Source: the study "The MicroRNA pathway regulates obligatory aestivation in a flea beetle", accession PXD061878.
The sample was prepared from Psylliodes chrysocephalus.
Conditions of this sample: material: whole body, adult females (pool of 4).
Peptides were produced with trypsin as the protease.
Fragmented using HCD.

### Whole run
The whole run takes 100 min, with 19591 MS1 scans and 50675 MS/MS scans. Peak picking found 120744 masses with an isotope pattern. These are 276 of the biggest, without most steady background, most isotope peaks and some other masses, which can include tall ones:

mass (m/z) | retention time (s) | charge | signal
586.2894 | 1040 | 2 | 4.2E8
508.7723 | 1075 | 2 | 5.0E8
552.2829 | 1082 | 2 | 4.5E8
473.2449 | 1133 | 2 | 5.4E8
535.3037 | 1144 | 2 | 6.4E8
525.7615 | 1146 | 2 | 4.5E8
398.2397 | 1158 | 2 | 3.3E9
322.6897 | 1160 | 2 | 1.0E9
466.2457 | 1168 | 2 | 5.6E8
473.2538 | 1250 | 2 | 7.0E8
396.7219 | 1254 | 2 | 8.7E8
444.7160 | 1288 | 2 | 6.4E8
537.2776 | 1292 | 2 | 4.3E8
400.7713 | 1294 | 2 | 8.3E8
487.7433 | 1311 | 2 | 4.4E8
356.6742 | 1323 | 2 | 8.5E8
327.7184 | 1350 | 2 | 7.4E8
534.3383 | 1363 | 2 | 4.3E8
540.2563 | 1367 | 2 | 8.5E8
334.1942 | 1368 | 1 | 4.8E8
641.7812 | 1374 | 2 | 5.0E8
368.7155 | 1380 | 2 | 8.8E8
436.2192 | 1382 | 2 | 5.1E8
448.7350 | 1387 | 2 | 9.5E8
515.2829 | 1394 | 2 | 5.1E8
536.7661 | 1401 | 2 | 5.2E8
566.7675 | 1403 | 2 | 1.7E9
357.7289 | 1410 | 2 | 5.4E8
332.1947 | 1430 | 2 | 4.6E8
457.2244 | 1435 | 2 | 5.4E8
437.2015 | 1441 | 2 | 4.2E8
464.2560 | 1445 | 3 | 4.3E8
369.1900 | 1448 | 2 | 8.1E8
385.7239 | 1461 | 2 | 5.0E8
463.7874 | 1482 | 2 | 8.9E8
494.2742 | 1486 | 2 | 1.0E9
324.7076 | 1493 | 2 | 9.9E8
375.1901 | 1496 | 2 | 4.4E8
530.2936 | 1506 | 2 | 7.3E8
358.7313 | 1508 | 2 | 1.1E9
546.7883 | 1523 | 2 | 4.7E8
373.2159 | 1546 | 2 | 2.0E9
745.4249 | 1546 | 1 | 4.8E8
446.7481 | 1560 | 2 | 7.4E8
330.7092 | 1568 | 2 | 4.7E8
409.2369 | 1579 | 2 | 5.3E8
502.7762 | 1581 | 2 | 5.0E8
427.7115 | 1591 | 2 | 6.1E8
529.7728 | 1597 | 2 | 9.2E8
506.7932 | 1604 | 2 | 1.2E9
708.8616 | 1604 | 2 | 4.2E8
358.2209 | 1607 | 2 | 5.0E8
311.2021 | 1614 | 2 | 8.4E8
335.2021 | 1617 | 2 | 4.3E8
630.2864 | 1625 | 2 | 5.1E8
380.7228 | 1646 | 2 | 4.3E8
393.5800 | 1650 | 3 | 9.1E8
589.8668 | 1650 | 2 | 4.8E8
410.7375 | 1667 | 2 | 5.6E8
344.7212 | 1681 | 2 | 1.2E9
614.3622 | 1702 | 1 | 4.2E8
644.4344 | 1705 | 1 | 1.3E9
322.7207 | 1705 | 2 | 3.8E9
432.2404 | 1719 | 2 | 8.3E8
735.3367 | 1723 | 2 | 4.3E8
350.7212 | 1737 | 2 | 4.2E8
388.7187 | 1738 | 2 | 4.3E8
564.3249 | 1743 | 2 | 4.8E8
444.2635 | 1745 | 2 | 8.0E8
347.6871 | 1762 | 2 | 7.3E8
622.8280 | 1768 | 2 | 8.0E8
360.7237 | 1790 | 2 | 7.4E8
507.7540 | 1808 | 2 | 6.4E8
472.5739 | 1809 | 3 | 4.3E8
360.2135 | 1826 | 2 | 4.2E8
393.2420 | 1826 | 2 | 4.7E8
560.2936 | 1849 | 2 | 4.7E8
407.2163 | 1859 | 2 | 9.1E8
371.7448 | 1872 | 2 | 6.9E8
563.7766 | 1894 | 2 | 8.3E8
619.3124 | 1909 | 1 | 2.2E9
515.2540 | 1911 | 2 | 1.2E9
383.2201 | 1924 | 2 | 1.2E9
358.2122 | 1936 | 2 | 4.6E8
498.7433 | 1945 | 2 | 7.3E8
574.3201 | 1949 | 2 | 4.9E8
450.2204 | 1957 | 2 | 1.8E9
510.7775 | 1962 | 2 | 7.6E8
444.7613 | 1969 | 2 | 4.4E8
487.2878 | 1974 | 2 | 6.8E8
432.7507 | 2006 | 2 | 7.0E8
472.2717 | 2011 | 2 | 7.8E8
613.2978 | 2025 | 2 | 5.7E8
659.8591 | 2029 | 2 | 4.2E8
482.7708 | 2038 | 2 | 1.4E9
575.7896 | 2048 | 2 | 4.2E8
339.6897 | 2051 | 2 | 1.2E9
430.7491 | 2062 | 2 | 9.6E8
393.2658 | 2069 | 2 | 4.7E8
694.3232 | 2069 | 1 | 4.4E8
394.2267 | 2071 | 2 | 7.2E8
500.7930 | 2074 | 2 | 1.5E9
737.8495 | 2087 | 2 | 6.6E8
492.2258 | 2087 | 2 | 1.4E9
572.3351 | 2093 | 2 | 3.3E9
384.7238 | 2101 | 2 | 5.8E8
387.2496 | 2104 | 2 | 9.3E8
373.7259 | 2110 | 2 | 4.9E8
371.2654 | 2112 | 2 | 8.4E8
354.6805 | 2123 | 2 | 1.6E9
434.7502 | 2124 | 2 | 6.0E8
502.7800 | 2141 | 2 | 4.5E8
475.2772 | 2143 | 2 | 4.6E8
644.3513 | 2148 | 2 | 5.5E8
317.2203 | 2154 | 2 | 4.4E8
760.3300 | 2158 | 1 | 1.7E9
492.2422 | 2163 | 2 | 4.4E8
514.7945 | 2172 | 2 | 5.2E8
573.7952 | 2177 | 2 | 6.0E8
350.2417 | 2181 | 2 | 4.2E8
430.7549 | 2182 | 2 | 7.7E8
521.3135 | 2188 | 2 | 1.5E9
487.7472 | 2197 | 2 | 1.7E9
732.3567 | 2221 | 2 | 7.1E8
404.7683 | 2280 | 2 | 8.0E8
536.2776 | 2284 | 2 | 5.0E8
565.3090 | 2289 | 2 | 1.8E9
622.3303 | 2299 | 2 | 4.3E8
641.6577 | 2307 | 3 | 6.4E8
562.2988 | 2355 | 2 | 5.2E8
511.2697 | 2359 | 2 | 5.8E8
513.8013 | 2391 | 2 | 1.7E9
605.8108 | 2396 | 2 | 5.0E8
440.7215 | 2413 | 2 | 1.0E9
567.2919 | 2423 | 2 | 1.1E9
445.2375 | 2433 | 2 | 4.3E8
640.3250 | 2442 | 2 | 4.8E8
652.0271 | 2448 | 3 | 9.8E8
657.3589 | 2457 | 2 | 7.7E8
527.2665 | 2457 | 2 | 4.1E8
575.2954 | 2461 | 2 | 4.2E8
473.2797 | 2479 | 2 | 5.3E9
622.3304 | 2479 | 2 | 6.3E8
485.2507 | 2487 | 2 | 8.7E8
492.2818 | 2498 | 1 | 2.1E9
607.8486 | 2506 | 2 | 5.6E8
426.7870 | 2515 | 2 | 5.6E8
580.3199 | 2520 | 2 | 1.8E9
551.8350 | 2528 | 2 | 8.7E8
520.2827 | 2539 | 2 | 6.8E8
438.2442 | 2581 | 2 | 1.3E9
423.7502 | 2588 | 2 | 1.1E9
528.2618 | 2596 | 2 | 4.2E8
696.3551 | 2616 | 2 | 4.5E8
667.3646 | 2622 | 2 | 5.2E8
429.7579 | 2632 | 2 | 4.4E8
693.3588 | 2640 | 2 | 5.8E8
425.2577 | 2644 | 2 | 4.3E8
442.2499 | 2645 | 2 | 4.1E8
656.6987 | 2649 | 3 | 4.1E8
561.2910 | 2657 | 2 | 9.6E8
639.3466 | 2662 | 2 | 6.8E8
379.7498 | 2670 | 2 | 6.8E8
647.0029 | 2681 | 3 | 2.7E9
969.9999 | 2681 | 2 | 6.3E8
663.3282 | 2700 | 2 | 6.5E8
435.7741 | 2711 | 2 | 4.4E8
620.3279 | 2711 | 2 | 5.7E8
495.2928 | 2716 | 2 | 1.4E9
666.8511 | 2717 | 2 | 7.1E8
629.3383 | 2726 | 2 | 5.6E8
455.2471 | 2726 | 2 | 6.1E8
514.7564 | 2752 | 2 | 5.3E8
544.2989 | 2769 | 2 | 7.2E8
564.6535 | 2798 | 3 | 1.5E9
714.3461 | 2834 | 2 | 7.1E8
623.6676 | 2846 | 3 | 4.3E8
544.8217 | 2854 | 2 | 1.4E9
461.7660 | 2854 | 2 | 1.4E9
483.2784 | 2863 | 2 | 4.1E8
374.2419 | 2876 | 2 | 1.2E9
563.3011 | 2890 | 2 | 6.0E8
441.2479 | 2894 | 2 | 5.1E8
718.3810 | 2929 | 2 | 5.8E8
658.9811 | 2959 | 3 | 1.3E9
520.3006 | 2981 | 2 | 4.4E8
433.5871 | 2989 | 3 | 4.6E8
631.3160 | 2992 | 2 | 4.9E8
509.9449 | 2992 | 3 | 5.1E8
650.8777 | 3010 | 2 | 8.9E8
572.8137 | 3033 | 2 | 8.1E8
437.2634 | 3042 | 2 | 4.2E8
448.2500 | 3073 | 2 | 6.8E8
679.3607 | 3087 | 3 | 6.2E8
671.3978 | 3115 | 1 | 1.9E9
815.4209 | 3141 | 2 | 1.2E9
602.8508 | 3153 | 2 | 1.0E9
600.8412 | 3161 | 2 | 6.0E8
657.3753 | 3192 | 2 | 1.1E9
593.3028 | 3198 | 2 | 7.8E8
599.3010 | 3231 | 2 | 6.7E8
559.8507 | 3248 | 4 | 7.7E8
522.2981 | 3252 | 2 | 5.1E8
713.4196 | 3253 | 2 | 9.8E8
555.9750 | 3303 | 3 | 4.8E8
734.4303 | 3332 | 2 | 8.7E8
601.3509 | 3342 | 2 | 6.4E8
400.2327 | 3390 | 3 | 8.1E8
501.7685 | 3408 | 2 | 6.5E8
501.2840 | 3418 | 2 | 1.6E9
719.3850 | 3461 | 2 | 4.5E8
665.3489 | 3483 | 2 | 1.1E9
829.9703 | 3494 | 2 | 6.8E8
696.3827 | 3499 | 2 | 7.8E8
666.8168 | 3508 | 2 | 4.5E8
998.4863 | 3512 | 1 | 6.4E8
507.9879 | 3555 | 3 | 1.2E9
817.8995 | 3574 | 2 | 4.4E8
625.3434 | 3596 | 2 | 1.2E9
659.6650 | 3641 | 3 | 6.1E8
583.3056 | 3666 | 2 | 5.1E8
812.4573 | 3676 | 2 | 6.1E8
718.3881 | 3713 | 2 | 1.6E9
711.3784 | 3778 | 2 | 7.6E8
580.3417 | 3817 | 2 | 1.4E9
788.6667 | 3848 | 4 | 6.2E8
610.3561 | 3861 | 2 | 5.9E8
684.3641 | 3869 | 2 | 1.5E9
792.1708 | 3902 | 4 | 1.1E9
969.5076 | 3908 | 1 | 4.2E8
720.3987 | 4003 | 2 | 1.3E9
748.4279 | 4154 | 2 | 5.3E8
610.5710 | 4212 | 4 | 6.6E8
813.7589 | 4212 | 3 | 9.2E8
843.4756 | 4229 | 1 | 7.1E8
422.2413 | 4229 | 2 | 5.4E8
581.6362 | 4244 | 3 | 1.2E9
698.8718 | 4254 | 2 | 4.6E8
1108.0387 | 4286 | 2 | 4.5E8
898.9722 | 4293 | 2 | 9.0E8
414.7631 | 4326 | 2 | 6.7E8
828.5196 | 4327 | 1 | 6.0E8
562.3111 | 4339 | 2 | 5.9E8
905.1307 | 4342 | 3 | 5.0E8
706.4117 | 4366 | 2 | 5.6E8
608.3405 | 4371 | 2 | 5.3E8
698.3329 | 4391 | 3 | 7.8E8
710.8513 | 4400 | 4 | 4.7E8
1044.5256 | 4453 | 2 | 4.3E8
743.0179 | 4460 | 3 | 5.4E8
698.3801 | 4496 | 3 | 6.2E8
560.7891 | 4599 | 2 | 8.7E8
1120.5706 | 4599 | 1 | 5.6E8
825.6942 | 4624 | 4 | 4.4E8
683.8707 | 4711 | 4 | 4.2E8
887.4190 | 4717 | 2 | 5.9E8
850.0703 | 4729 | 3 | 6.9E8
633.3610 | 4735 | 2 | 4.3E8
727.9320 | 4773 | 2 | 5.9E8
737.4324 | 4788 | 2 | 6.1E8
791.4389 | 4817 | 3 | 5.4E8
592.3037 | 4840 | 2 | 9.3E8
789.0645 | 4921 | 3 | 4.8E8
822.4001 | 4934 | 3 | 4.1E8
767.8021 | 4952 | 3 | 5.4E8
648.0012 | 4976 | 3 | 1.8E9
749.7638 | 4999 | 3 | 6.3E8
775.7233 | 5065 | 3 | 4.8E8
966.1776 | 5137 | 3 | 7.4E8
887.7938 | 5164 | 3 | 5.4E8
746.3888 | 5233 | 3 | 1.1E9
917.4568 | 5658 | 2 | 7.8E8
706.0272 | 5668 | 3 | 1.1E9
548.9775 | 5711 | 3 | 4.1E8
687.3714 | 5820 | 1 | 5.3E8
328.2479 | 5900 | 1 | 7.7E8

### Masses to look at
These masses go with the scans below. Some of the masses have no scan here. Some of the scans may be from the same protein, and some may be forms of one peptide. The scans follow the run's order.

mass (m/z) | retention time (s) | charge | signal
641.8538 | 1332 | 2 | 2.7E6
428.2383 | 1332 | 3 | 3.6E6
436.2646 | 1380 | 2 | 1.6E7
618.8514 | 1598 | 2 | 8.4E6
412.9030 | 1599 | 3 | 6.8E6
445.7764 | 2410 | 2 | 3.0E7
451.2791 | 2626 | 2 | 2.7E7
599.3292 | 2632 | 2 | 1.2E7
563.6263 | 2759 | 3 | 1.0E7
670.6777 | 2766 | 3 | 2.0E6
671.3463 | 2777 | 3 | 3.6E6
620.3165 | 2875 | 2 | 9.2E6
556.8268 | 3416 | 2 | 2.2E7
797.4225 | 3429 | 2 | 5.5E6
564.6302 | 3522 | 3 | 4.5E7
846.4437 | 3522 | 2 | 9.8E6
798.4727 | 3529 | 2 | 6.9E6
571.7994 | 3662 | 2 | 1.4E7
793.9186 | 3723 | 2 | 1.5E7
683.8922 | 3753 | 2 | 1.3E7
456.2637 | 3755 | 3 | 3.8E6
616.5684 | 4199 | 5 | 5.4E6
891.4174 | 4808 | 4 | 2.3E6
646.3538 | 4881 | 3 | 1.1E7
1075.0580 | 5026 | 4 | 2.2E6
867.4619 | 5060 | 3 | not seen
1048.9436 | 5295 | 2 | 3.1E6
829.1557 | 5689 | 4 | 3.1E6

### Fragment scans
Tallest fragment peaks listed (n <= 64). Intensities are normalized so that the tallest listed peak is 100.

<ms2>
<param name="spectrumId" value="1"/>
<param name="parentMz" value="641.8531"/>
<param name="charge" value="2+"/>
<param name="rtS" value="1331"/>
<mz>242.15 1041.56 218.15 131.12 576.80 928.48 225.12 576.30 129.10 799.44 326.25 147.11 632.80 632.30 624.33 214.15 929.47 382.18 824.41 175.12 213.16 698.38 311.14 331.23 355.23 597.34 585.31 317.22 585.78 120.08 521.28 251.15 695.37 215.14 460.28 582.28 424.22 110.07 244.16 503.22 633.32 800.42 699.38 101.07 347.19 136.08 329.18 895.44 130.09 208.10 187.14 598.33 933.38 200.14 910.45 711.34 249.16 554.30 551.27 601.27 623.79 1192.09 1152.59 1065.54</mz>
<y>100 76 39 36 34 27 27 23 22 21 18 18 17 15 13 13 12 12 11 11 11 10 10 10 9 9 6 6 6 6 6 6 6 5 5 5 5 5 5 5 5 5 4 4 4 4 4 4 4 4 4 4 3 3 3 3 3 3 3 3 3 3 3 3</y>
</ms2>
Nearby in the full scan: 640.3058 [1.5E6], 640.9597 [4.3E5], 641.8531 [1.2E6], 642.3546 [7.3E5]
Best hit: IQLETTHIEAK
P(correct): 99%
Source protein: Nucleosome assembly protein 1-like 1 (PSYICH_LOCUS3152, A0A9P0G8K8)
Peaks accounted for: imm(Q) 101.07, imm(H) 110.07, y1-18 129.10, y1-17 130.09, y1 147.11, y2-18 200.14, a2 214.15, y2 218.15, b2-17 225.12, b2 242.15, internal HI 251.15, y3-18 329.18, y3 347.19, b3 355.23, y4 460.28, y9(2+) 521.28, y10-18(2+) 576.30, y10-17(2+) 576.80, y10(2+) 585.31, y5 597.34, y6 698.38, y7 799.44, y8-18 910.45, y8 928.48, y9 1041.56, b9 1065.54, y10-17 1152.59

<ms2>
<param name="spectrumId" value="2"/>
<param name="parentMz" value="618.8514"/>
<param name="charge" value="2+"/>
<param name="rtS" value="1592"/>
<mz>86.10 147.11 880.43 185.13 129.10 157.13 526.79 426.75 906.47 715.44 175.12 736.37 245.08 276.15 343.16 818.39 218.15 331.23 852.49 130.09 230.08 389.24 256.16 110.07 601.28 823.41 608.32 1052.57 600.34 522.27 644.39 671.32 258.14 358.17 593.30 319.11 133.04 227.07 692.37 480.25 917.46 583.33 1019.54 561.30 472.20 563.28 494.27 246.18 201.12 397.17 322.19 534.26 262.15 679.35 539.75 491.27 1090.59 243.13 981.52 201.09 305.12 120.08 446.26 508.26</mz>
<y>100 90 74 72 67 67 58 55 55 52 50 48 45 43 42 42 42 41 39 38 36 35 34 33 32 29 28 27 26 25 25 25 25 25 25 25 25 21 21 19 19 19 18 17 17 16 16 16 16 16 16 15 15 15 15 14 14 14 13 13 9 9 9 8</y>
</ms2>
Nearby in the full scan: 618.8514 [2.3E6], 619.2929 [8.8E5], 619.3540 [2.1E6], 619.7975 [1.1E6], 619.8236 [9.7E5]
Best hit: ALAEHAVVDLAK
P(correct): 99%
Source protein: Fatty acyl-CoA reductase (PSYICH_LOCUS14378, A0A9P0D8W1)
Peaks accounted for: imm(L/I) 86.10, imm(H) 110.07, y1-18 129.10, y1-17 130.09, y1 147.11, a2 157.13, b2 185.13, internal AE 201.09, y2-17 201.12, y2 218.15, b3 256.16, y3 331.23, y8(2+) 426.75, y4 446.26, y9(2+) 491.27, a5 494.27, b5 522.27, y10(2+) 526.79, y11(2+) 583.33, b6 593.30, y6 644.39, b7 692.37, y7 715.44, y8 852.49, b9 906.47, y9 981.52, b10 1019.54, y10 1052.57, b11 1090.59
Looks chimeric with: EDLGSGAQAFSR (2+, m/z 619.30): y1 175.12, b2 245.08, y2 262.15, y4 480.25, y5 608.32, y6 679.35, y7 736.37, y9 880.43

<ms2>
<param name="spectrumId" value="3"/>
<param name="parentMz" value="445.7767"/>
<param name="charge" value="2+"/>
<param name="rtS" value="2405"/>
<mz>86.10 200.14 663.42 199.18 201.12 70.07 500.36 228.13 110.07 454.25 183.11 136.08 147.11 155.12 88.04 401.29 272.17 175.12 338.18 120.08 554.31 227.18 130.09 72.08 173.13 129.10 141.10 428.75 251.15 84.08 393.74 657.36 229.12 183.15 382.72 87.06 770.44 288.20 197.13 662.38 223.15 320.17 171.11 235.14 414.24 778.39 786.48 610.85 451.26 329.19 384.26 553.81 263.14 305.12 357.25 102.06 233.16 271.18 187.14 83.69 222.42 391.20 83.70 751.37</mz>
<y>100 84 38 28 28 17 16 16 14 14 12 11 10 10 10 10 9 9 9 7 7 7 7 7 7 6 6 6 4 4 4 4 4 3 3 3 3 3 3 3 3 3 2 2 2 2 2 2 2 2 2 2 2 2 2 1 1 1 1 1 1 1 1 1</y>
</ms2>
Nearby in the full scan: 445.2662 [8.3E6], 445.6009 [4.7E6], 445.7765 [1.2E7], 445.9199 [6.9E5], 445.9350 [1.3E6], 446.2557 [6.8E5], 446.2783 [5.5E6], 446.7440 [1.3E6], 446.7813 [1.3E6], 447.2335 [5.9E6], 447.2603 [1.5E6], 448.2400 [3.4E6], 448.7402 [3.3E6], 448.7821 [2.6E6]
Best hit: NIYVLIR
P(correct): 98%
Source protein: Fatty acyl-CoA reductase (PSYICH_LOCUS14378, A0A9P0D8W1)
Peaks accounted for: imm(V) 72.08, imm(L/I) 86.10, a1 87.06, imm(Y) 136.08, y1 175.12, internal LI-28 199.18, a2 200.14, internal LI 227.18, b2 228.13, internal YV-28 235.14, internal YV 263.14, y2-17 271.18, y2 288.20, y3-17 384.26, b3 391.20, y3 401.29, y4 500.36, y5 663.42

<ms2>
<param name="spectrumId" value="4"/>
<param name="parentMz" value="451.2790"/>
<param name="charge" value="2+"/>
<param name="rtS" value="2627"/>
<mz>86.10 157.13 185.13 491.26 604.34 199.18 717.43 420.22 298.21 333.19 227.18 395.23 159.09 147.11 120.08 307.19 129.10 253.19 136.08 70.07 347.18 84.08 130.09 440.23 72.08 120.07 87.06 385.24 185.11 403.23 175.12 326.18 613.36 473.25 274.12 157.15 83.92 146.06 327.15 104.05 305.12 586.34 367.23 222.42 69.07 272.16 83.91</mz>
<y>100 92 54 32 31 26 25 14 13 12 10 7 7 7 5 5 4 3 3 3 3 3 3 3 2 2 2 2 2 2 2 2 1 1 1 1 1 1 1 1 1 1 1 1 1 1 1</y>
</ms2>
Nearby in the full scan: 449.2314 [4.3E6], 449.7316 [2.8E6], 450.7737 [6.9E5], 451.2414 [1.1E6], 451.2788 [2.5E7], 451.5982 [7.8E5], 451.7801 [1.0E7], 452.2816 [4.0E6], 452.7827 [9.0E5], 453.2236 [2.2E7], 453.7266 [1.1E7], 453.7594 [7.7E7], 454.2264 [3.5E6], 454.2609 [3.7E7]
Best hit: ALIIASWK
P(correct): 99%
Source protein: Fatty acyl-CoA reductase (PSYICH_LOCUS14378, A0A9P0D8W1)
Peaks accounted for: imm(K-17) 84.08, imm(L/I) 86.10, y1-18 129.10, y1-17 130.09, y1 147.11, a2 157.13, imm(W) 159.09, b2 185.13, internal LI-28 199.18, internal LI 227.18, internal IAS 272.16, internal SW 274.12, b3 298.21, y2 333.19, internal IIAS 385.24, y3 420.22, y4-18 473.25, y4 491.26, y5 604.34, y6 717.43

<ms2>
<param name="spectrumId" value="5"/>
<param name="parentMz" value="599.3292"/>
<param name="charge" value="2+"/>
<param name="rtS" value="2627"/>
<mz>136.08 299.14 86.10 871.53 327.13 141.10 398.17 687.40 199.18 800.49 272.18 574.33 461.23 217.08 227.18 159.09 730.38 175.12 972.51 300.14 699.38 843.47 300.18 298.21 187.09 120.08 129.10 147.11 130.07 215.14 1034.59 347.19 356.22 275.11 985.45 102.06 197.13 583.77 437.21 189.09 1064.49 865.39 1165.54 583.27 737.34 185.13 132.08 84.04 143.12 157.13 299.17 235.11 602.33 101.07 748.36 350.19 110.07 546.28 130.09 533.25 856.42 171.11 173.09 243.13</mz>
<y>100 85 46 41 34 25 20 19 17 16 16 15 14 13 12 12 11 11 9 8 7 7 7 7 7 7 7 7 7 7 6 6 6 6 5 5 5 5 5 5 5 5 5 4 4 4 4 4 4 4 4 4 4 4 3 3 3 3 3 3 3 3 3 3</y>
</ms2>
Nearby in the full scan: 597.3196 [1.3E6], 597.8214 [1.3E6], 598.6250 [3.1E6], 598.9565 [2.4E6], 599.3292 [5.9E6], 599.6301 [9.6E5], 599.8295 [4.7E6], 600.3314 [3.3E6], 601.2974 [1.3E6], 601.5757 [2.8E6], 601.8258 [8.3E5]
Best hit: YYALLINAEK
P(correct): 99%
Source protein: Uncharacterized protein (PSYICH_LOCUS15502, A0A9P0DDX2)
Peaks accounted for: imm(E-18) 84.04, imm(L/I) 86.10, imm(E) 102.06, y1-18 129.10, y1-17 130.09, imm(Y) 136.08, y1 147.11, internal AL-28 157.13, internal AL 185.13, internal LL-28 199.18, internal LL 227.18, internal YA 235.11, internal ALL 298.21, a2 299.14, b2 327.13, y3 347.19, b3 398.17, y4 461.23, y5 574.33, y6 687.40, y7 800.49, y8 871.53, y9 1034.59

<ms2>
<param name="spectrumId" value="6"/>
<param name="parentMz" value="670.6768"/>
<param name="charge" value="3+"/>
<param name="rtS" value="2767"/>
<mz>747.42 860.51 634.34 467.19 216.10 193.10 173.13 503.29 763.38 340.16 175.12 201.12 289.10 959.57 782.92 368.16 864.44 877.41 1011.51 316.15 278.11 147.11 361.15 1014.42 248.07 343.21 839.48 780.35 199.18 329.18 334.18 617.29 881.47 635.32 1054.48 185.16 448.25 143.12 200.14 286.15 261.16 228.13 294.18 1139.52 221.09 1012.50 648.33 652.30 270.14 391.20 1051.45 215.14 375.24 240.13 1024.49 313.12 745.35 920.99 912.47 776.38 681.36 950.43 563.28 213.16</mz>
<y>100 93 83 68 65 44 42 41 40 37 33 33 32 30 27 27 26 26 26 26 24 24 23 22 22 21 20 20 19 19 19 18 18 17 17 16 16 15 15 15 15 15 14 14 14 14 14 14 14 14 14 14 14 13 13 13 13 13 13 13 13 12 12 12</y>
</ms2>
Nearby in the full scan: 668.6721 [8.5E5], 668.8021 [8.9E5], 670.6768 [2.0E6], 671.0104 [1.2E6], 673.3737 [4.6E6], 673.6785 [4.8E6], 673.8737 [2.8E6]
Best hit: EKDYVQC(+57.02)QVLLMQTVR
P(correct): 90%
Source protein: Uncharacterized protein (PSYICH_LOCUS15502, A0A9P0DDX2)
Peaks accounted for: y1 175.12, b2-18 240.13, internal QTV 329.18, internal MQT 361.15, y3 375.24, internal YVQ 391.20, y4 503.29, b5-18 617.29, y5 634.34, b6-18 745.35, y6 747.42, y7 860.51, y8 959.57, b8 1051.45

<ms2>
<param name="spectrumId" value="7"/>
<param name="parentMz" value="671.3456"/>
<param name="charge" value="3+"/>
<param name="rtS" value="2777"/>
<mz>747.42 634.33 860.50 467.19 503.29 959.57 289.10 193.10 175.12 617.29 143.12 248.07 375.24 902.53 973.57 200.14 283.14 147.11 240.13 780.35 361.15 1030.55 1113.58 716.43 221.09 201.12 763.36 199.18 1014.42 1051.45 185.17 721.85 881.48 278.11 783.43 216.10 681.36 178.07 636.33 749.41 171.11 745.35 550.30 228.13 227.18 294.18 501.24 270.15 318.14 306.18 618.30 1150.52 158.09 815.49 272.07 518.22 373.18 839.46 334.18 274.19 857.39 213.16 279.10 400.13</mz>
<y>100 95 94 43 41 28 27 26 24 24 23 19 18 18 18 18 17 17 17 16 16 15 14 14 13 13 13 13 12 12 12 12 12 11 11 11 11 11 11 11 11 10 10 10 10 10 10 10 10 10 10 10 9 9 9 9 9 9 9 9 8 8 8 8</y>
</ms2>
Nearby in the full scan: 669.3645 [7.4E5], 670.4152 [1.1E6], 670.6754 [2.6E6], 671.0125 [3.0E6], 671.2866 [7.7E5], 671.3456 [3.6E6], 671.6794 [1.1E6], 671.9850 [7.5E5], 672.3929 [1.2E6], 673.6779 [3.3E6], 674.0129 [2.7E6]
Best hit: EKDYVQC(+57.02)QVLLMQTVR via the M+2 peak
P(correct): 99%
Source protein: Uncharacterized protein (PSYICH_LOCUS15502, A0A9P0DDX2)
Peaks accounted for: y1-17 158.09, y1 175.12, internal VL-28 185.17, internal LL-28 199.18, internal VQ-28 200.14, internal TV 201.12, internal VL 213.16, internal LL 227.18, internal VQ 228.13, b2-18 240.13, y2 274.19, internal DY 279.10, internal QC(+57.02) 289.10, internal MQT 361.15, y3 375.24, y4 503.29, b4-18 518.22, b5-18 617.29, y5 634.33, b6-18 745.35, y6 747.42, b6 763.36, y7 860.50, y8 959.57, b8 1051.45, b9 1150.52

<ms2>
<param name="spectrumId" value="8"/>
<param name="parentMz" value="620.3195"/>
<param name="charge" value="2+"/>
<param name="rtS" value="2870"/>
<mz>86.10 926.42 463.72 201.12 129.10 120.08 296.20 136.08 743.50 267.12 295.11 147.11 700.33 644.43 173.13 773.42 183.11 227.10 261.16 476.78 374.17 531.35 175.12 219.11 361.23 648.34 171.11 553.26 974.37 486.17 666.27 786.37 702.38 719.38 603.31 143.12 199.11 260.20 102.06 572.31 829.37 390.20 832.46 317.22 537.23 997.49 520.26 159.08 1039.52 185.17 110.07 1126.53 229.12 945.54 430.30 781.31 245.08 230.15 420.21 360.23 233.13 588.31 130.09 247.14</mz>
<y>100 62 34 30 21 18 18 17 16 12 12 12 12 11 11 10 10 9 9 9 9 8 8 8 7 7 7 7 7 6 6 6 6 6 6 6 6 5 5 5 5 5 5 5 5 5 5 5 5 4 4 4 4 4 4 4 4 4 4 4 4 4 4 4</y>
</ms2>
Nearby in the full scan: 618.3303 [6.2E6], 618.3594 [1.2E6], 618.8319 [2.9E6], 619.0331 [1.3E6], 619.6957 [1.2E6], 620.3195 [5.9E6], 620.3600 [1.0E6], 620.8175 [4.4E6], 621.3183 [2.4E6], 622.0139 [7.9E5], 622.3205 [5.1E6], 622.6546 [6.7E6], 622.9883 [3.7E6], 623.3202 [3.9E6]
Best hit: ISIPEFYENK
P(correct): 99%
Source protein: Fatty acyl-CoA reductase (PSYICH_LOCUS14378, A0A9P0D8W1)
Peaks accounted for: imm(L/I) 86.10, imm(E) 102.06, imm(F) 120.08, y1-18 129.10, y1-17 130.09, imm(Y) 136.08, y1 147.11, a2 173.13, b2-18 183.11, internal PE-28 199.11, b2 201.12, internal PE 227.10, y2 261.16, b3-18 296.20, internal PEF 374.17, y3 390.20, y7(2+) 463.72, y8(2+) 520.26, internal PEFY 537.23, y4 553.26, internal PEFYE 666.27, y5 700.33, y6 829.37, y7 926.42, y9 1126.53

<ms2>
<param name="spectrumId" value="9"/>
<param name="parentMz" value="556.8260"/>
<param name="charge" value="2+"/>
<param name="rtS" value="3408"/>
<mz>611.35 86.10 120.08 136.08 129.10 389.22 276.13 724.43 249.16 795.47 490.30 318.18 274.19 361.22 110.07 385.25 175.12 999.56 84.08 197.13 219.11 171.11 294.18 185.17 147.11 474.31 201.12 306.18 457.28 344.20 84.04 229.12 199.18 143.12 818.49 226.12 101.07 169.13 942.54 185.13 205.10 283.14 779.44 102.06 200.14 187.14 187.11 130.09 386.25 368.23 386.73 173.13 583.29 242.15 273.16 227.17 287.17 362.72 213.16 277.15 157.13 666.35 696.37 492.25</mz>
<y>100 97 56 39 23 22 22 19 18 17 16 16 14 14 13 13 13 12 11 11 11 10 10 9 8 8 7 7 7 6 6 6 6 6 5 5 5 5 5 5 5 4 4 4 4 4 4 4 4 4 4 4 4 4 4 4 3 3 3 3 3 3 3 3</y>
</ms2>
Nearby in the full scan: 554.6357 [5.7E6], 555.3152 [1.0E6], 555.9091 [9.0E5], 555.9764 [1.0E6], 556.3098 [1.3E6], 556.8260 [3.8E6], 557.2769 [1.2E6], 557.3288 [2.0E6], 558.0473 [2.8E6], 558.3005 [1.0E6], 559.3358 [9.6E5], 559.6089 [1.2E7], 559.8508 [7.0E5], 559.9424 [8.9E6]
Best hit: IGFALPEPIR
P(correct): 99%
Source protein: Uncharacterized protein (PSYICH_LOCUS15502, A0A9P0DDX2)
Peaks accounted for: imm(E-18) 84.04, imm(L/I) 86.10, imm(E) 102.06, imm(F) 120.08, a2 143.12, internal AL-28 157.13, b2 171.11, y1 175.12, internal AL 185.13, internal GF 205.10, internal FA 219.11, internal GFA 276.13, y5(2+) 306.18, b3 318.18, a4 361.22, y6(2+) 362.72, y3-17 368.23, y3 385.25, b4 389.22, y5 611.35, y6 724.43, y7 795.47, y8 942.54, y9 999.56

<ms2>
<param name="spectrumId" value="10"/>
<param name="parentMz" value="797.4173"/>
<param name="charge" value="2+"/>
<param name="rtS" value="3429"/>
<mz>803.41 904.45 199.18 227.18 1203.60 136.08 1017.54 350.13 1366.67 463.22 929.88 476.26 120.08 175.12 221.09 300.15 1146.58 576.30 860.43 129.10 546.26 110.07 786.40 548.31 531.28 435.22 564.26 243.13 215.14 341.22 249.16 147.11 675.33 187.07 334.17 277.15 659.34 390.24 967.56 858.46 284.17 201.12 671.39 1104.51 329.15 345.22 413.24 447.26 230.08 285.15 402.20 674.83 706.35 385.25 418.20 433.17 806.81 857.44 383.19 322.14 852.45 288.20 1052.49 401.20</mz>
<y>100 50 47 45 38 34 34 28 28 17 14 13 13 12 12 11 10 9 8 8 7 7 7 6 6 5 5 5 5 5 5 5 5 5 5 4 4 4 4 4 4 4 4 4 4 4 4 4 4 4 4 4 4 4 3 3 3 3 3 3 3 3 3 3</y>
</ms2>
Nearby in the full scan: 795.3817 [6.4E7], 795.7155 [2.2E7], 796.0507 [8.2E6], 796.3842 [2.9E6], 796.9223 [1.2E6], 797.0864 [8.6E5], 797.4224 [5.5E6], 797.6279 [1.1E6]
Best hit: LLYGELTPTEGMIR via the M+1 peak
P(correct): 90%
Source protein: ATP-binding cassette sub-family F member 2 (PSYICH_LOCUS14820, A0A9P0GHY1)
Peaks accounted for: imm(Y) 136.08, y1 175.12, internal GE 187.07, a2 199.18, internal LT 215.14, internal YG 221.09, b2 227.18, internal EL 243.13, internal LY-28 249.16, internal LY 277.15, y2 288.20, internal GEL 300.15, internal LYG 334.17, internal YGE 350.13, b3 390.24, internal GELT 401.20, y7(2+) 402.20, internal LTPT 413.24, b4 447.26, internal LYGE 463.22, y4 476.26, a5 548.31, b5 576.30, y12-18(2+) 674.83, y12-18(2+) iso1 675.33, y6 706.35, y7 803.41, y8 904.45, y9 1017.54, y10 1146.58, y11 1203.60, y12 1366.67

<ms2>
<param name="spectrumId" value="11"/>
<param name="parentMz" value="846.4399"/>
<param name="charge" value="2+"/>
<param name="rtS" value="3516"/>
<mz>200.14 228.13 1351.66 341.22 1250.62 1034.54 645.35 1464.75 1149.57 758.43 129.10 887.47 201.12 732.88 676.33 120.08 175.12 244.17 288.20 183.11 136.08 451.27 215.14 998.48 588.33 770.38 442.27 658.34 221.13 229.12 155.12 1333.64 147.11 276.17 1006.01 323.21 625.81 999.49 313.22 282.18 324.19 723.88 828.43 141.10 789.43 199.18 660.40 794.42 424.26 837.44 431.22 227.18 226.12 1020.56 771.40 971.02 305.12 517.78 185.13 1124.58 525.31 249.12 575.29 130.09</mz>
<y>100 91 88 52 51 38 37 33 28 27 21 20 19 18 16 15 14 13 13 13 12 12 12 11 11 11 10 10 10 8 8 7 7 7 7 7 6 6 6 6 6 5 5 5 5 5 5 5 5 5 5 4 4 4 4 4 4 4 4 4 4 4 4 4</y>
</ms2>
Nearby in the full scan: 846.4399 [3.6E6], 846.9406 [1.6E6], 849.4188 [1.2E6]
Best hit: NLLTTDFEIGHYIR
P(correct): 99%
Source protein: Nucleosome assembly protein 1-like 1 (PSYICH_LOCUS3152, A0A9P0G8K8)
Peaks accounted for: imm(F) 120.08, imm(Y) 136.08, y1 175.12, internal LL-28 199.18, a2 200.14, internal LT 215.14, internal LL 227.18, b2 228.13, y2 288.20, a3 313.22, b3-18 323.21, b3-17 324.19, b3 341.22, b4-18 424.26, internal LTTD 431.22, b4 442.27, y3 451.27, y8(2+) 517.78, b5-18 525.31, y9(2+) 575.29, y4 588.33, y10(2+) 625.81, y5 645.35, b6 658.34, y11(2+) 676.33, y12-18(2+) 723.88, y12(2+) 732.88, y6 758.43, precursor-18(2+) 837.44, y7 887.47, y8 1034.54, y9 1149.57, y10 1250.62, y11 1351.66, y12 1464.75

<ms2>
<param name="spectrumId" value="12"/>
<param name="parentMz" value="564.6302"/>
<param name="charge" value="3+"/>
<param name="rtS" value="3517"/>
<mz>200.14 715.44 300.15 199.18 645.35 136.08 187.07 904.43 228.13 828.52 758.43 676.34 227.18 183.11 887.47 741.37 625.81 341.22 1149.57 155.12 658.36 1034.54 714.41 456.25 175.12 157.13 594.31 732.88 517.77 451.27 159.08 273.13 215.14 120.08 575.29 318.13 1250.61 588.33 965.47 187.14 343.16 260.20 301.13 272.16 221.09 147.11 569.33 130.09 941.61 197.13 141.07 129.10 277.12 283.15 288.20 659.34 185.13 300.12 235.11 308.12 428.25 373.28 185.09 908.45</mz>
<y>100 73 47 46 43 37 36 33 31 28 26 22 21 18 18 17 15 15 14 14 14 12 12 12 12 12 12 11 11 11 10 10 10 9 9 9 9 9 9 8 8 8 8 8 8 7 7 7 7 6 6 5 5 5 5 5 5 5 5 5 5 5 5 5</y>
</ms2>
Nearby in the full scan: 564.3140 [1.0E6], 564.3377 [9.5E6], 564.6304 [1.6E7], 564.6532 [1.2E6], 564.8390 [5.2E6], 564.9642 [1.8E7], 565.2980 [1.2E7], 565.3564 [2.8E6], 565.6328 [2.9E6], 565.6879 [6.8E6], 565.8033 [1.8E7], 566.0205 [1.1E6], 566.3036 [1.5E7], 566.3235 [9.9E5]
The same neutral mass as scan 11, in a different charge state and at about the same time. The peaks in common include that scan's y8, y8(2+), y9, y9(2+), y10, y10(2+), y11(2+) and y12(2+).
Best hit: NLLTTDFEIGHYIR
P(correct): 99%
Source protein: Nucleosome assembly protein 1-like 1 (PSYICH_LOCUS3152, A0A9P0G8K8)
Peaks accounted for: imm(F) 120.08, imm(Y) 136.08, y1 175.12, internal LT-28 187.14, internal LT-18 197.13, internal LL-28 199.18, a2 200.14, internal LT 215.14, internal LL 227.18, b2 228.13, internal FE 277.12, y2 288.20, internal TTD-18 300.12, internal EIG 300.15, internal TTD 318.13, b3 341.22, y3 451.27, y8(2+) 517.77, y9(2+) 575.29, y4 588.33, y10(2+) 625.81, y5 645.35, y11(2+) 676.34, y12(2+) 732.88, y6 758.43, y7 887.47, y8 1034.54, y9 1149.57, y10 1250.61

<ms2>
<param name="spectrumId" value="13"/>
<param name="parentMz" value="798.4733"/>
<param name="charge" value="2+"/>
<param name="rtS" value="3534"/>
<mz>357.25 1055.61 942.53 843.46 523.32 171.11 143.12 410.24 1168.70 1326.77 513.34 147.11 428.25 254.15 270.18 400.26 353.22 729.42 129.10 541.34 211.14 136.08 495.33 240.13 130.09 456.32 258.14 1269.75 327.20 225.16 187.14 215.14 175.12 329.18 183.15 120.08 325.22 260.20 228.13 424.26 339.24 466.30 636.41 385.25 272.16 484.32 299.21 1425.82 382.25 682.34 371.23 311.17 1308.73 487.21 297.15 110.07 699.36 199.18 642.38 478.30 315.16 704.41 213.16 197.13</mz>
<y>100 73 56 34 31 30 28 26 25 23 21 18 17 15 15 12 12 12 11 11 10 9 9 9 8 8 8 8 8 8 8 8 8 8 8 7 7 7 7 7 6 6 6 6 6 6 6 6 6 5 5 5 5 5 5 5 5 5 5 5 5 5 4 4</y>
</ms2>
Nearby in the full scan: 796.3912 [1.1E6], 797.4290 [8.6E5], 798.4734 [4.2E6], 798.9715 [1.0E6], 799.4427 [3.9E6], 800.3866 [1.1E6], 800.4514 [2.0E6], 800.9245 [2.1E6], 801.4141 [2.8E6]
Best hit: GIVGTIIVNSEGVPIK
P(correct): 99%
Source protein: Dynein light chain roadblock (PSYICH_LOCUS14876, A0A9P0D5G8)
Peaks accounted for: y1-18 129.10, y1-17 130.09, a2 143.12, y1 147.11, b2 171.11, internal PI-28 183.15, internal TI-28 187.14, internal VP 197.13, internal PI 211.14, internal IV 213.16, internal TI 215.14, internal VGT-18 240.13, internal GVP 254.15, internal VGT 258.14, y2 260.20, b3 270.18, internal GTI 272.16, a4 299.21, b4 327.20, y3-18 339.24, y3 357.25, internal IVGT 371.23, internal GTII 385.25, a5 400.26, b5-18 410.24, b5 428.25, y4 456.32, y5 513.34, b6-18 523.32, b6 541.34, b7-18 636.41, y6 642.38, y14-18(2+) 704.41, y7 729.42, y8 843.46, y9 942.53, y10 1055.61, y11 1168.70, y12 1269.75, y13 1326.77, y14 1425.82

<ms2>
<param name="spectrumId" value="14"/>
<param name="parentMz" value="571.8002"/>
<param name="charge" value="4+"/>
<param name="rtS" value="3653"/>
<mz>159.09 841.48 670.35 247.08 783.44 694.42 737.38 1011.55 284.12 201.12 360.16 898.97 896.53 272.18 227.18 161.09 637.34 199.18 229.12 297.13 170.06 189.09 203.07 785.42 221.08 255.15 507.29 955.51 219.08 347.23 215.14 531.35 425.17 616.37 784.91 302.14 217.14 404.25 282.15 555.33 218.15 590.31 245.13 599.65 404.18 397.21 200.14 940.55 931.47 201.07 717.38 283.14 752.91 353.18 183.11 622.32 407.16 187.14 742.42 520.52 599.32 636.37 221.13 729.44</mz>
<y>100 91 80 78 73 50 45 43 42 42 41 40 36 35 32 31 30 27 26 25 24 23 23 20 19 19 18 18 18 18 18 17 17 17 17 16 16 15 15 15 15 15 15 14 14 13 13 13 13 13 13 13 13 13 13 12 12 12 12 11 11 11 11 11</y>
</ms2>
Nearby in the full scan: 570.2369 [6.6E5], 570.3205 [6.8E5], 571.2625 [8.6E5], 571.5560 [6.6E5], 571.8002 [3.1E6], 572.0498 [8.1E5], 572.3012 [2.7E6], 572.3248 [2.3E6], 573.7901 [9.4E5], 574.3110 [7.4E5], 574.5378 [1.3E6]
Best hit: STWLDINIRPDHVFADSVAK
P(correct): 90%
Source protein: a variant or close relative of Fatty acyl-CoA reductase (PSYICH_LOCUS14378, A0A9P0D8W1)
Peaks accounted for: imm(W) 159.09, a2 161.09, b2 189.09, y2-18 200.14, y2-17 201.12, y2 218.15, internal DSV-18 284.12, internal DSV 302.14, y4 404.25, y6 590.31, y16(3+) 599.65, y17(3+) 637.34, y7 737.38, y14(2+) 784.91, y14(2+) iso1 785.42, y16(2+) 898.97, y17(2+) 955.51

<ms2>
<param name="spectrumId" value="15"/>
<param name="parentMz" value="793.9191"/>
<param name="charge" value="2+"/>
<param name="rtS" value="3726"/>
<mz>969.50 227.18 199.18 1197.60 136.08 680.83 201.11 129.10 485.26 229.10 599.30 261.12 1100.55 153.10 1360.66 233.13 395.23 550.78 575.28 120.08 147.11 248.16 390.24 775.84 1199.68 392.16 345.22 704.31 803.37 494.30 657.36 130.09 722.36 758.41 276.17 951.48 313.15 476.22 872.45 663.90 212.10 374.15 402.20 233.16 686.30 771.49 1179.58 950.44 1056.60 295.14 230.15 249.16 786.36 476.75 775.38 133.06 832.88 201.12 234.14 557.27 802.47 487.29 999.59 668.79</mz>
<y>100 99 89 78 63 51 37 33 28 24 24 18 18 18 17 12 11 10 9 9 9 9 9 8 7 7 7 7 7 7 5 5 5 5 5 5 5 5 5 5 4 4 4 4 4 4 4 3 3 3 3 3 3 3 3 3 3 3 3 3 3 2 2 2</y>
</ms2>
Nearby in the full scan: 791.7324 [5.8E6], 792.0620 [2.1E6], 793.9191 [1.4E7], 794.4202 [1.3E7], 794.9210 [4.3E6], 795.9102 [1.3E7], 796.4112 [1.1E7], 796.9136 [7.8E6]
Best hit: LIYPMPNTYVFTK
P(correct): 99%
Source protein: Fatty acyl-CoA reductase (PSYICH_LOCUS14378, A0A9P0D8W1)
Peaks accounted for: imm(F) 120.08, y1-18 129.10, y1-17 130.09, imm(Y) 136.08, y1 147.11, a2 199.18, internal PM-28 201.11, internal PN 212.10, b2 227.18, internal PM 229.10, y2-18 230.15, internal YP-28 233.13, y2 248.16, internal YP 261.12, internal PNT-18 295.14, internal PNT 313.15, b3 390.24, internal YPM 392.16, y3 395.23, internal PNTY 476.22, y8-17(2+) 476.75, y8(2+) 485.26, b4 487.29, y4 494.30, y9(2+) 550.78, internal PNTYV 575.28, y10(2+) 599.30, y5 657.36, y11(2+) 680.83, internal PMPNTY 704.31, internal PNTYVF 722.36, y6 758.41, y7 872.45, y8 969.50, y9 1100.55, y10-18 1179.58, y10 1197.60, y11 1360.66

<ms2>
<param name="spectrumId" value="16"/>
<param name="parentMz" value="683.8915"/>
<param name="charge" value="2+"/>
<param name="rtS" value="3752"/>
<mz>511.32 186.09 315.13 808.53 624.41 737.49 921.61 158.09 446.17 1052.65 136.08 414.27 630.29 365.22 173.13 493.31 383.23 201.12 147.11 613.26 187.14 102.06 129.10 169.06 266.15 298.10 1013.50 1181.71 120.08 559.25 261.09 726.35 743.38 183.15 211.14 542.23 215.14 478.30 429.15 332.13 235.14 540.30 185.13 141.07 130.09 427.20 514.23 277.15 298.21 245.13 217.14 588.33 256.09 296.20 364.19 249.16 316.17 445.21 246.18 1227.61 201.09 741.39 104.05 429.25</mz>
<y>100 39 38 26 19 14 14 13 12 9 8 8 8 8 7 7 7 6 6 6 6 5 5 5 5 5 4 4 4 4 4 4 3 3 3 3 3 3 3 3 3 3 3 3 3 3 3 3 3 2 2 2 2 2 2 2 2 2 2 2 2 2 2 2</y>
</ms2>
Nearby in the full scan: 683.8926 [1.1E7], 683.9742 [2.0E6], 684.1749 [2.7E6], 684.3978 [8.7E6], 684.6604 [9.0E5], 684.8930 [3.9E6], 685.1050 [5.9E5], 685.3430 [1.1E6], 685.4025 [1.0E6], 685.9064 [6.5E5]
Best hit: NAEMLALLPPAVK
P(correct): 99%
Source protein: Nucleosome assembly protein 1-like 1 (PSYICH_LOCUS3152, A0A9P0G8K8)
Peaks accounted for: imm(E) 102.06, imm(M) 104.05, y1-18 129.10, y1-17 130.09, y1 147.11, a2 158.09, b2-17 169.06, internal LP-28 183.15, internal LA 185.13, b2 186.09, internal AE 201.09, internal LP 211.14, internal ML-28 217.14, internal ML 245.13, y2 246.18, internal EM 261.09, internal PPA 266.15, b3-17 298.10, internal LAL 298.21, b3 315.13, internal MLA 316.17, internal AEM 332.13, internal PPAV 365.22, y4 414.27, b4-17 429.15, internal MLAL 429.25, internal AEML 445.21, b4 446.17, y5 511.32, b5-17 542.23, b5 559.25, b6-17 613.26, y6 624.41, b6 630.29, b7-17 726.35, y7 737.49, b7 743.38, y8 808.53, y9 921.61, y10 1052.65

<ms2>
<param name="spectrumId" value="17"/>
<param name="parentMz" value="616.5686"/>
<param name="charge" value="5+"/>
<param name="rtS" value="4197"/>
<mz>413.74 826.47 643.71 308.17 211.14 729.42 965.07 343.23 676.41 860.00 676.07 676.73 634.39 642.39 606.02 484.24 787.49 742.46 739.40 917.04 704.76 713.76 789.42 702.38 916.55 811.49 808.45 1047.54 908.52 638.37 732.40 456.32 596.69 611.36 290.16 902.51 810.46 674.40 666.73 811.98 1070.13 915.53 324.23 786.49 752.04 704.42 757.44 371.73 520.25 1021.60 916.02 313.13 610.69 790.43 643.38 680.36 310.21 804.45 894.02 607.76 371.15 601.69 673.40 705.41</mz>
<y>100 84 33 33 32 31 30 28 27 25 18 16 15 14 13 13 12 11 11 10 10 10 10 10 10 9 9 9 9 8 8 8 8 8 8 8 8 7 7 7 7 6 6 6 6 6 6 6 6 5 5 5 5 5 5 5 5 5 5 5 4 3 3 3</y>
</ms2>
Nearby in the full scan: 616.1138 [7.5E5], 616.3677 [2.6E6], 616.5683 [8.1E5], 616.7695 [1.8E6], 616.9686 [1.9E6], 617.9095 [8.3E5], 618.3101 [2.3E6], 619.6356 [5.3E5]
Best hit: GIHPN(+0.98)GVLIIEHKPLVPLPLIPSGELPVK via the M+1 peak
P(correct): 90%
Source protein: Uncharacterized protein (PSYICH_LOCUS15502, A0A9P0DDX2)
Peaks accounted for: internal PL 211.14, b3-18 290.16, b3 308.17, internal PLV 310.21, internal LPL 324.23, y3 343.23, internal PSGE 371.15, y8(2+) 413.74, y4 456.32, internal PSGEL 484.24, b5 520.25, b17(3+) 606.02, y6 642.39, b18(3+) 643.71, b19(3+) 676.07, b13(2+) 705.41, b20(3+) 713.76, y7 729.42, y15(2+) 786.49, b8 789.42, y8-18 808.45, b15(2+) 810.46, y8 826.47, b16(2+) 860.00, b9 902.51, b17(2+) 908.52, b18(2+) 965.07, b20(2+) 1070.13

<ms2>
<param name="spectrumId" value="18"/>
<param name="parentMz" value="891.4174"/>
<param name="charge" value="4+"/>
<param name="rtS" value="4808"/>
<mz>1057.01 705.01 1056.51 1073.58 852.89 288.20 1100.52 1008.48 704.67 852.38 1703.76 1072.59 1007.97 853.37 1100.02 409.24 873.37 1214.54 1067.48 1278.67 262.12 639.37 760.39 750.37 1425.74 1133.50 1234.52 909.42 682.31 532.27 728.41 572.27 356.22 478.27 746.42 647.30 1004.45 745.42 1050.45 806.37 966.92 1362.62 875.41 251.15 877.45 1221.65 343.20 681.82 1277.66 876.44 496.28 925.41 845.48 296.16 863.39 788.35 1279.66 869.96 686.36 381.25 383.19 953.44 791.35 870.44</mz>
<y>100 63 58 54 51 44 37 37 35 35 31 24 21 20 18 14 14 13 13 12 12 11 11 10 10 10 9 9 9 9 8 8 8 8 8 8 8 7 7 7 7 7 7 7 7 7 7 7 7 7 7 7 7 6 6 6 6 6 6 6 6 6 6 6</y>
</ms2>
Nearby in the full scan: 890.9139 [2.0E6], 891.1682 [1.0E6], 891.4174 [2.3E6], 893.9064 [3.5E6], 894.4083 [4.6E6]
Best hit: TIQNDSFFNFFSPPTIPEDTKEEDLDEDLR via the M+3 peak
P(correct): 99%
Source protein: Nucleosome assembly protein 1-like 1 (PSYICH_LOCUS3152, A0A9P0G8K8)
Peaks accounted for: y2 288.20, internal PPT 296.16, b3 343.20, internal SPPT 383.19, internal PPTI 409.24, y4 532.27, b5 572.27, y5 647.30, y11(2+) 681.82, y18(3+) 704.67, y18(3+) iso1 705.01, y6 760.39, b7-18 788.35, b7 806.37, y14(2+) 852.38, y14(2+) iso1 852.89, y7 875.41, b8 953.44, y8 1004.45, y17(2+) 1007.97, y17(2+) iso1 1008.48, b9-17 1050.45, y18(2+) 1056.51, y18(2+) iso1 1057.01, b9 1067.48, y19(2+) 1100.02, y19(2+) iso1 1100.52, y9 1133.50, b10 1214.54, y11 1362.62, y14 1703.76

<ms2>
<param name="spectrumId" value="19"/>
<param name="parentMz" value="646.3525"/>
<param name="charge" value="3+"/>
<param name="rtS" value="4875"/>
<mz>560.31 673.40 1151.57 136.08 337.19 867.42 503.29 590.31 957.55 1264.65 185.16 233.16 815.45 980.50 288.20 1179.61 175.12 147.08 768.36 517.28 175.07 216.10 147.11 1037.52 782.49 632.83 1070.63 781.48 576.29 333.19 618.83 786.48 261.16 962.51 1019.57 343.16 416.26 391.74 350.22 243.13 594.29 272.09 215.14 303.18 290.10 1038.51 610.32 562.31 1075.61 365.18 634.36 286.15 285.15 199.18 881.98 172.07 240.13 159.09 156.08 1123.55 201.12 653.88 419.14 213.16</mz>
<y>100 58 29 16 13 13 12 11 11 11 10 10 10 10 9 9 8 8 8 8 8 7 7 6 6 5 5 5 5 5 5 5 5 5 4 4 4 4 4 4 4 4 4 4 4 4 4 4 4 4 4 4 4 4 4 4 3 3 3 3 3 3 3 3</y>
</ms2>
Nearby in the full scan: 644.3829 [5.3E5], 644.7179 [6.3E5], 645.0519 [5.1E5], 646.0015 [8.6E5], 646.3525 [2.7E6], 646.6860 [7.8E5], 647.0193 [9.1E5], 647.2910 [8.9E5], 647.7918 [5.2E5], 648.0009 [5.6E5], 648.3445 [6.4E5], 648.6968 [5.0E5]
Best hit: SSDEVLHVLGNILGSLQR
P(correct): 99%
Source protein: Protein rogdi (PSYICH_LOCUS2152, A0A9P0CHS0)
Peaks accounted for: a2 147.08, internal GN 172.07, b2 175.07, y1 175.12, internal VL-28 185.16, internal SL 201.12, internal VL 213.16, b3-18 272.09, internal LGN 285.15, y2-17 286.15, b3 290.10, y2 303.18, internal VLH 350.22, y3 416.26, b4 419.14, y4 503.29, y5 560.31, b11(2+) 576.29, b12(2+) 632.83, y12(2+) 653.88, y6 673.40, b7 768.36, y7 786.48, b8 867.42, y9 957.55, b9 980.50, b10 1037.52, y10 1070.63, b11 1151.57, b12 1264.65

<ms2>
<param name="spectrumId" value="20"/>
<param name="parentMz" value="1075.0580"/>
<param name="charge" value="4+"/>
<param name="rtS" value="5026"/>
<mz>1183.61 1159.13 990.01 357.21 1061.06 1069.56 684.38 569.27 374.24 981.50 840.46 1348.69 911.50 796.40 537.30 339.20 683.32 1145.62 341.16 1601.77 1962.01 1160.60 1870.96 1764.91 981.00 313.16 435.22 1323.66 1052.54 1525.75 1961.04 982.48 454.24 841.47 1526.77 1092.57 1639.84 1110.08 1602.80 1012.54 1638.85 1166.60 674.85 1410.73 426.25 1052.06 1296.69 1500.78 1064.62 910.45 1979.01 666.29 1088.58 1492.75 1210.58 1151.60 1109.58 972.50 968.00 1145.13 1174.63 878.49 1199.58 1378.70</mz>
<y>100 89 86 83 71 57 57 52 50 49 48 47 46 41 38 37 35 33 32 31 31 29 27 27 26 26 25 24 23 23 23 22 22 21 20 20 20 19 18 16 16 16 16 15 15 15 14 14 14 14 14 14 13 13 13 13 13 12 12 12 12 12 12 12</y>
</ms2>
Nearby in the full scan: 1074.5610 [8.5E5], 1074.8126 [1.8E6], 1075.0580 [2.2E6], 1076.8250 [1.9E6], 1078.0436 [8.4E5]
Best hit: DKIPAVIMRPTVVFSTYSDPVPGWLDNINGTAGVFYGLGK via the M+2 peak
P(correct): 90%
Source protein: Fatty acyl-CoA reductase (PSYICH_LOCUS14378, A0A9P0D8W1)
Peaks accounted for: b3-18 339.20, internal PGW 341.16, b3 357.21, y4 374.24, internal VFST 435.22, internal PGWL 454.24, y5 537.30, internal PGWLD 569.27, internal PGWLDN 683.32, y6 684.38, y8 840.46, b16(2+) 878.49, y9 911.50, y19-18(2+) 981.00, y19-17(2+) 981.50, y19(2+) 990.01, y10 1012.54, b19-18(2+) 1052.06, y11-17 1052.54, b19(2+) 1061.06, y11 1069.56, b20(2+) 1109.58, b20(2+) iso1 1110.08, b21(2+) 1159.13, y12 1183.61, y13 1296.69, y14 1410.73, y16 1638.85, b35-18(2+) 1870.96, y19 1979.01

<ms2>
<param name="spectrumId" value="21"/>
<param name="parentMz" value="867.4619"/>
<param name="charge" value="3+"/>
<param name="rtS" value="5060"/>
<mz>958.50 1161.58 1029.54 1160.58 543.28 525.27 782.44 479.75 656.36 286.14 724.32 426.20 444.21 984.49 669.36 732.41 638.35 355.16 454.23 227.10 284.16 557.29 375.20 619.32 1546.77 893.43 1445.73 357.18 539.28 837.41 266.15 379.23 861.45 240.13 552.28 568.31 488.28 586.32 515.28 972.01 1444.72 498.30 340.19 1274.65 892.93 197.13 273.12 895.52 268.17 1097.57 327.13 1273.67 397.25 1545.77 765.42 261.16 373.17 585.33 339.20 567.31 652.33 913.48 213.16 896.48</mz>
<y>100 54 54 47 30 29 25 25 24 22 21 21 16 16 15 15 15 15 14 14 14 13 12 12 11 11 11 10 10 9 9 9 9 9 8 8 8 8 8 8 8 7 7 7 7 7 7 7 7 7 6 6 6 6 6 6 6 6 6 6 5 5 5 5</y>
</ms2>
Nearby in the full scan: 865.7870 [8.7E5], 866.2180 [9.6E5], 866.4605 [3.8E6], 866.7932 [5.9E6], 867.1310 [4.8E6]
Best hit: no peptide assigned

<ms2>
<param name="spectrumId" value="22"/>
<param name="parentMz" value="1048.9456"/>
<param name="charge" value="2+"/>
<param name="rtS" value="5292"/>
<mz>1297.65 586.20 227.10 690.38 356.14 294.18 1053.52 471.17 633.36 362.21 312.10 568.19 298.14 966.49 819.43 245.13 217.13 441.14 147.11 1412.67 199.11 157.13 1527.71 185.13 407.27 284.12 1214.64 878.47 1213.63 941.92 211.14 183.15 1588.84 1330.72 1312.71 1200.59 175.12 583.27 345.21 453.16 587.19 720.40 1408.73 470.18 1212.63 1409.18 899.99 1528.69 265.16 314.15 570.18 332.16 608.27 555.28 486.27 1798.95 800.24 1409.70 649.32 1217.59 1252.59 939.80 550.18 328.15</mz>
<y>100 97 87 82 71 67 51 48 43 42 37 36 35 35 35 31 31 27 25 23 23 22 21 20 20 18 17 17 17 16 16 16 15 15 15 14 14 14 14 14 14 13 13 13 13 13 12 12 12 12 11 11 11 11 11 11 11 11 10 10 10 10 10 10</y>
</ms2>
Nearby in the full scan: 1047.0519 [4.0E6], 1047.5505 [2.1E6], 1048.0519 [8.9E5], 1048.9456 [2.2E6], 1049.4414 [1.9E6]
Best hit: C(+39.99)APEEDDPFSFEGPEIFK
P(correct): 75%
Competing matches: something unlisted (25%)
Source protein: Nucleosome assembly protein 1-like 1 (PSYICH_LOCUS3152, A0A9P0G8K8), if the peptide is right
Peaks accounted for: y1 147.11, internal EGP 284.12, y2 294.18, internal APE 298.14, b3 312.10, internal PFS-18 314.15, internal PFS 332.16, internal PEE 356.14, y3 407.27, b4 441.14, internal PEED 471.17, b5 570.18, internal PEEDD 586.20, internal PFSFE 608.27, y5 633.36, y11(2+) 649.32, y6 690.38, b7 800.24, y7 819.43, y16(2+) 941.92, y8 966.49, y9 1053.52, y10 1200.59, y11 1297.65, y12 1412.67, y13 1527.71

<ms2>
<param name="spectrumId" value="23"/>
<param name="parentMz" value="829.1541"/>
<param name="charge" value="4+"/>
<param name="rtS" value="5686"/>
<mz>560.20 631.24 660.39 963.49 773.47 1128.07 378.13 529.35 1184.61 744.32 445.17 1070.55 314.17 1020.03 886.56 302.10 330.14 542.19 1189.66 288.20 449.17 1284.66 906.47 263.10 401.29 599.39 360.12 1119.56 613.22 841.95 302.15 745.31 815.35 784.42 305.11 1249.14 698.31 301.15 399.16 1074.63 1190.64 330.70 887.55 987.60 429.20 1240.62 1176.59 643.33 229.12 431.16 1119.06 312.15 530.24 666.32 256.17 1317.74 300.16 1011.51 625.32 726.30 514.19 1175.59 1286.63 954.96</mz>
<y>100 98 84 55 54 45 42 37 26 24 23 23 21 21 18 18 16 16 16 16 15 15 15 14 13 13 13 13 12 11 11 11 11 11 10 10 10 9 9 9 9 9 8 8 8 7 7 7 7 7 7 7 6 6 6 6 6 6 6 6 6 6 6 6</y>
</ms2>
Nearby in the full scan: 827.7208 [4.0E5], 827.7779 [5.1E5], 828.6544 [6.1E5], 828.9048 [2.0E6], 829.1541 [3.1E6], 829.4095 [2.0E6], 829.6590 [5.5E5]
Best hit: no peptide assigned

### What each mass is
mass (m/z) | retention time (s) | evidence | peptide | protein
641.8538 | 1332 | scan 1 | IQLETTHIEAK | Nucleosome assembly protein 1-like 1 (A0A9P0G8K8)
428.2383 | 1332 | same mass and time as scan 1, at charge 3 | IQLETTHIEAK | Nucleosome assembly protein 1-like 1 (A0A9P0G8K8)
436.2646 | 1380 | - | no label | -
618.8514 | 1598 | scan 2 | ALAEHAVVDLAK | Fatty acyl-CoA reductase (A0A9P0D8W1)
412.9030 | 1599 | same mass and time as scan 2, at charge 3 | ALAEHAVVDLAK | Fatty acyl-CoA reductase (A0A9P0D8W1)
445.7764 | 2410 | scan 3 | NIYVLIR | Fatty acyl-CoA reductase (A0A9P0D8W1)
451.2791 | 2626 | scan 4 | ALIIASWK | Fatty acyl-CoA reductase (A0A9P0D8W1)
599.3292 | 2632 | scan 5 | YYALLINAEK | Uncharacterized protein (A0A9P0DDX2)
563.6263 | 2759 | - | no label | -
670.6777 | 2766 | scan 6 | EKDYVQC(+57.02)QVLLMQTVR | Uncharacterized protein (A0A9P0DDX2)
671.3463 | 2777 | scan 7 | EKDYVQC(+57.02)QVLLMQTVR via the M+2 peak | Uncharacterized protein (A0A9P0DDX2)
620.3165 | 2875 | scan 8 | ISIPEFYENK | Fatty acyl-CoA reductase (A0A9P0D8W1)
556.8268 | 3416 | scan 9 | IGFALPEPIR | Uncharacterized protein (A0A9P0DDX2)
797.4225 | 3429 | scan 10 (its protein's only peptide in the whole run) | LLYGELTPTEGMIR via the M+1 peak | ATP-binding cassette sub-family F member 2 (A0A9P0GHY1) (rests on one peptide)
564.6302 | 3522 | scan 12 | NLLTTDFEIGHYIR | Nucleosome assembly protein 1-like 1 (A0A9P0G8K8)
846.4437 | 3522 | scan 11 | NLLTTDFEIGHYIR | Nucleosome assembly protein 1-like 1 (A0A9P0G8K8)
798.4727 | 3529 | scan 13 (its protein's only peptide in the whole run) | GIVGTIIVNSEGVPIK | Dynein light chain roadblock (A0A9P0D5G8) (rests on one peptide)
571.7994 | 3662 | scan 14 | STWLDINIRPDHVFADSVAK | a variant or close relative of Fatty acyl-CoA reductase (A0A9P0D8W1)
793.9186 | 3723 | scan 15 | LIYPMPNTYVFTK | Fatty acyl-CoA reductase (A0A9P0D8W1)
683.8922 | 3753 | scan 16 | NAEMLALLPPAVK | Nucleosome assembly protein 1-like 1 (A0A9P0G8K8)
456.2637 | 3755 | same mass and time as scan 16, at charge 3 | NAEMLALLPPAVK | Nucleosome assembly protein 1-like 1 (A0A9P0G8K8)
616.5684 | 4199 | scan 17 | GIHPN(+0.98)GVLIIEHKPLVPLPLIPSGELPVK via the M+1 peak | Uncharacterized protein (A0A9P0DDX2)
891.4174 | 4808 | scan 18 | TIQNDSFFNFFSPPTIPEDTKEEDLDEDLR via the M+3 peak | Nucleosome assembly protein 1-like 1 (A0A9P0G8K8)
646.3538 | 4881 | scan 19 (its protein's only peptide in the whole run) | SSDEVLHVLGNILGSLQR | Protein rogdi (A0A9P0CHS0) (rests on one peptide)
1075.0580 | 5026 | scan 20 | DKIPAVIMRPTVVFSTYSDPVPGWLDNINGTAGVFYGLGK via the M+2 peak | Fatty acyl-CoA reductase (A0A9P0D8W1)
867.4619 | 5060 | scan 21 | no label | -
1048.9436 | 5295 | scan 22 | C(+39.99)APEEDDPFSFEGPEIFK (uncertain) | Nucleosome assembly protein 1-like 1 (A0A9P0G8K8), if the peptide is right
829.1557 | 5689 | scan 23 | no label | -

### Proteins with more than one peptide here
- Scans 1, 11, 12, 16 and 18: 4 peptides of Nucleosome assembly protein 1-like 1 (PSYICH_LOCUS3152, A0A9P0G8K8). These scans cover residues 46-58, 67-77 and 271-314 of its 372 residues. Scan 22 may belong here too.
- Scans 2, 3, 4, 8, 14, 15 and 20: 7 peptides of Fatty acyl-CoA reductase (PSYICH_LOCUS14378, A0A9P0D8W1) or of its close relatives.
- Scans 5, 6, 7, 9 and 17: 4 peptides of Uncharacterized protein (PSYICH_LOCUS15502, A0A9P0DDX2). These scans cover residues 70-98, 129-144, 164-173 and 185-194 of its 245 residues.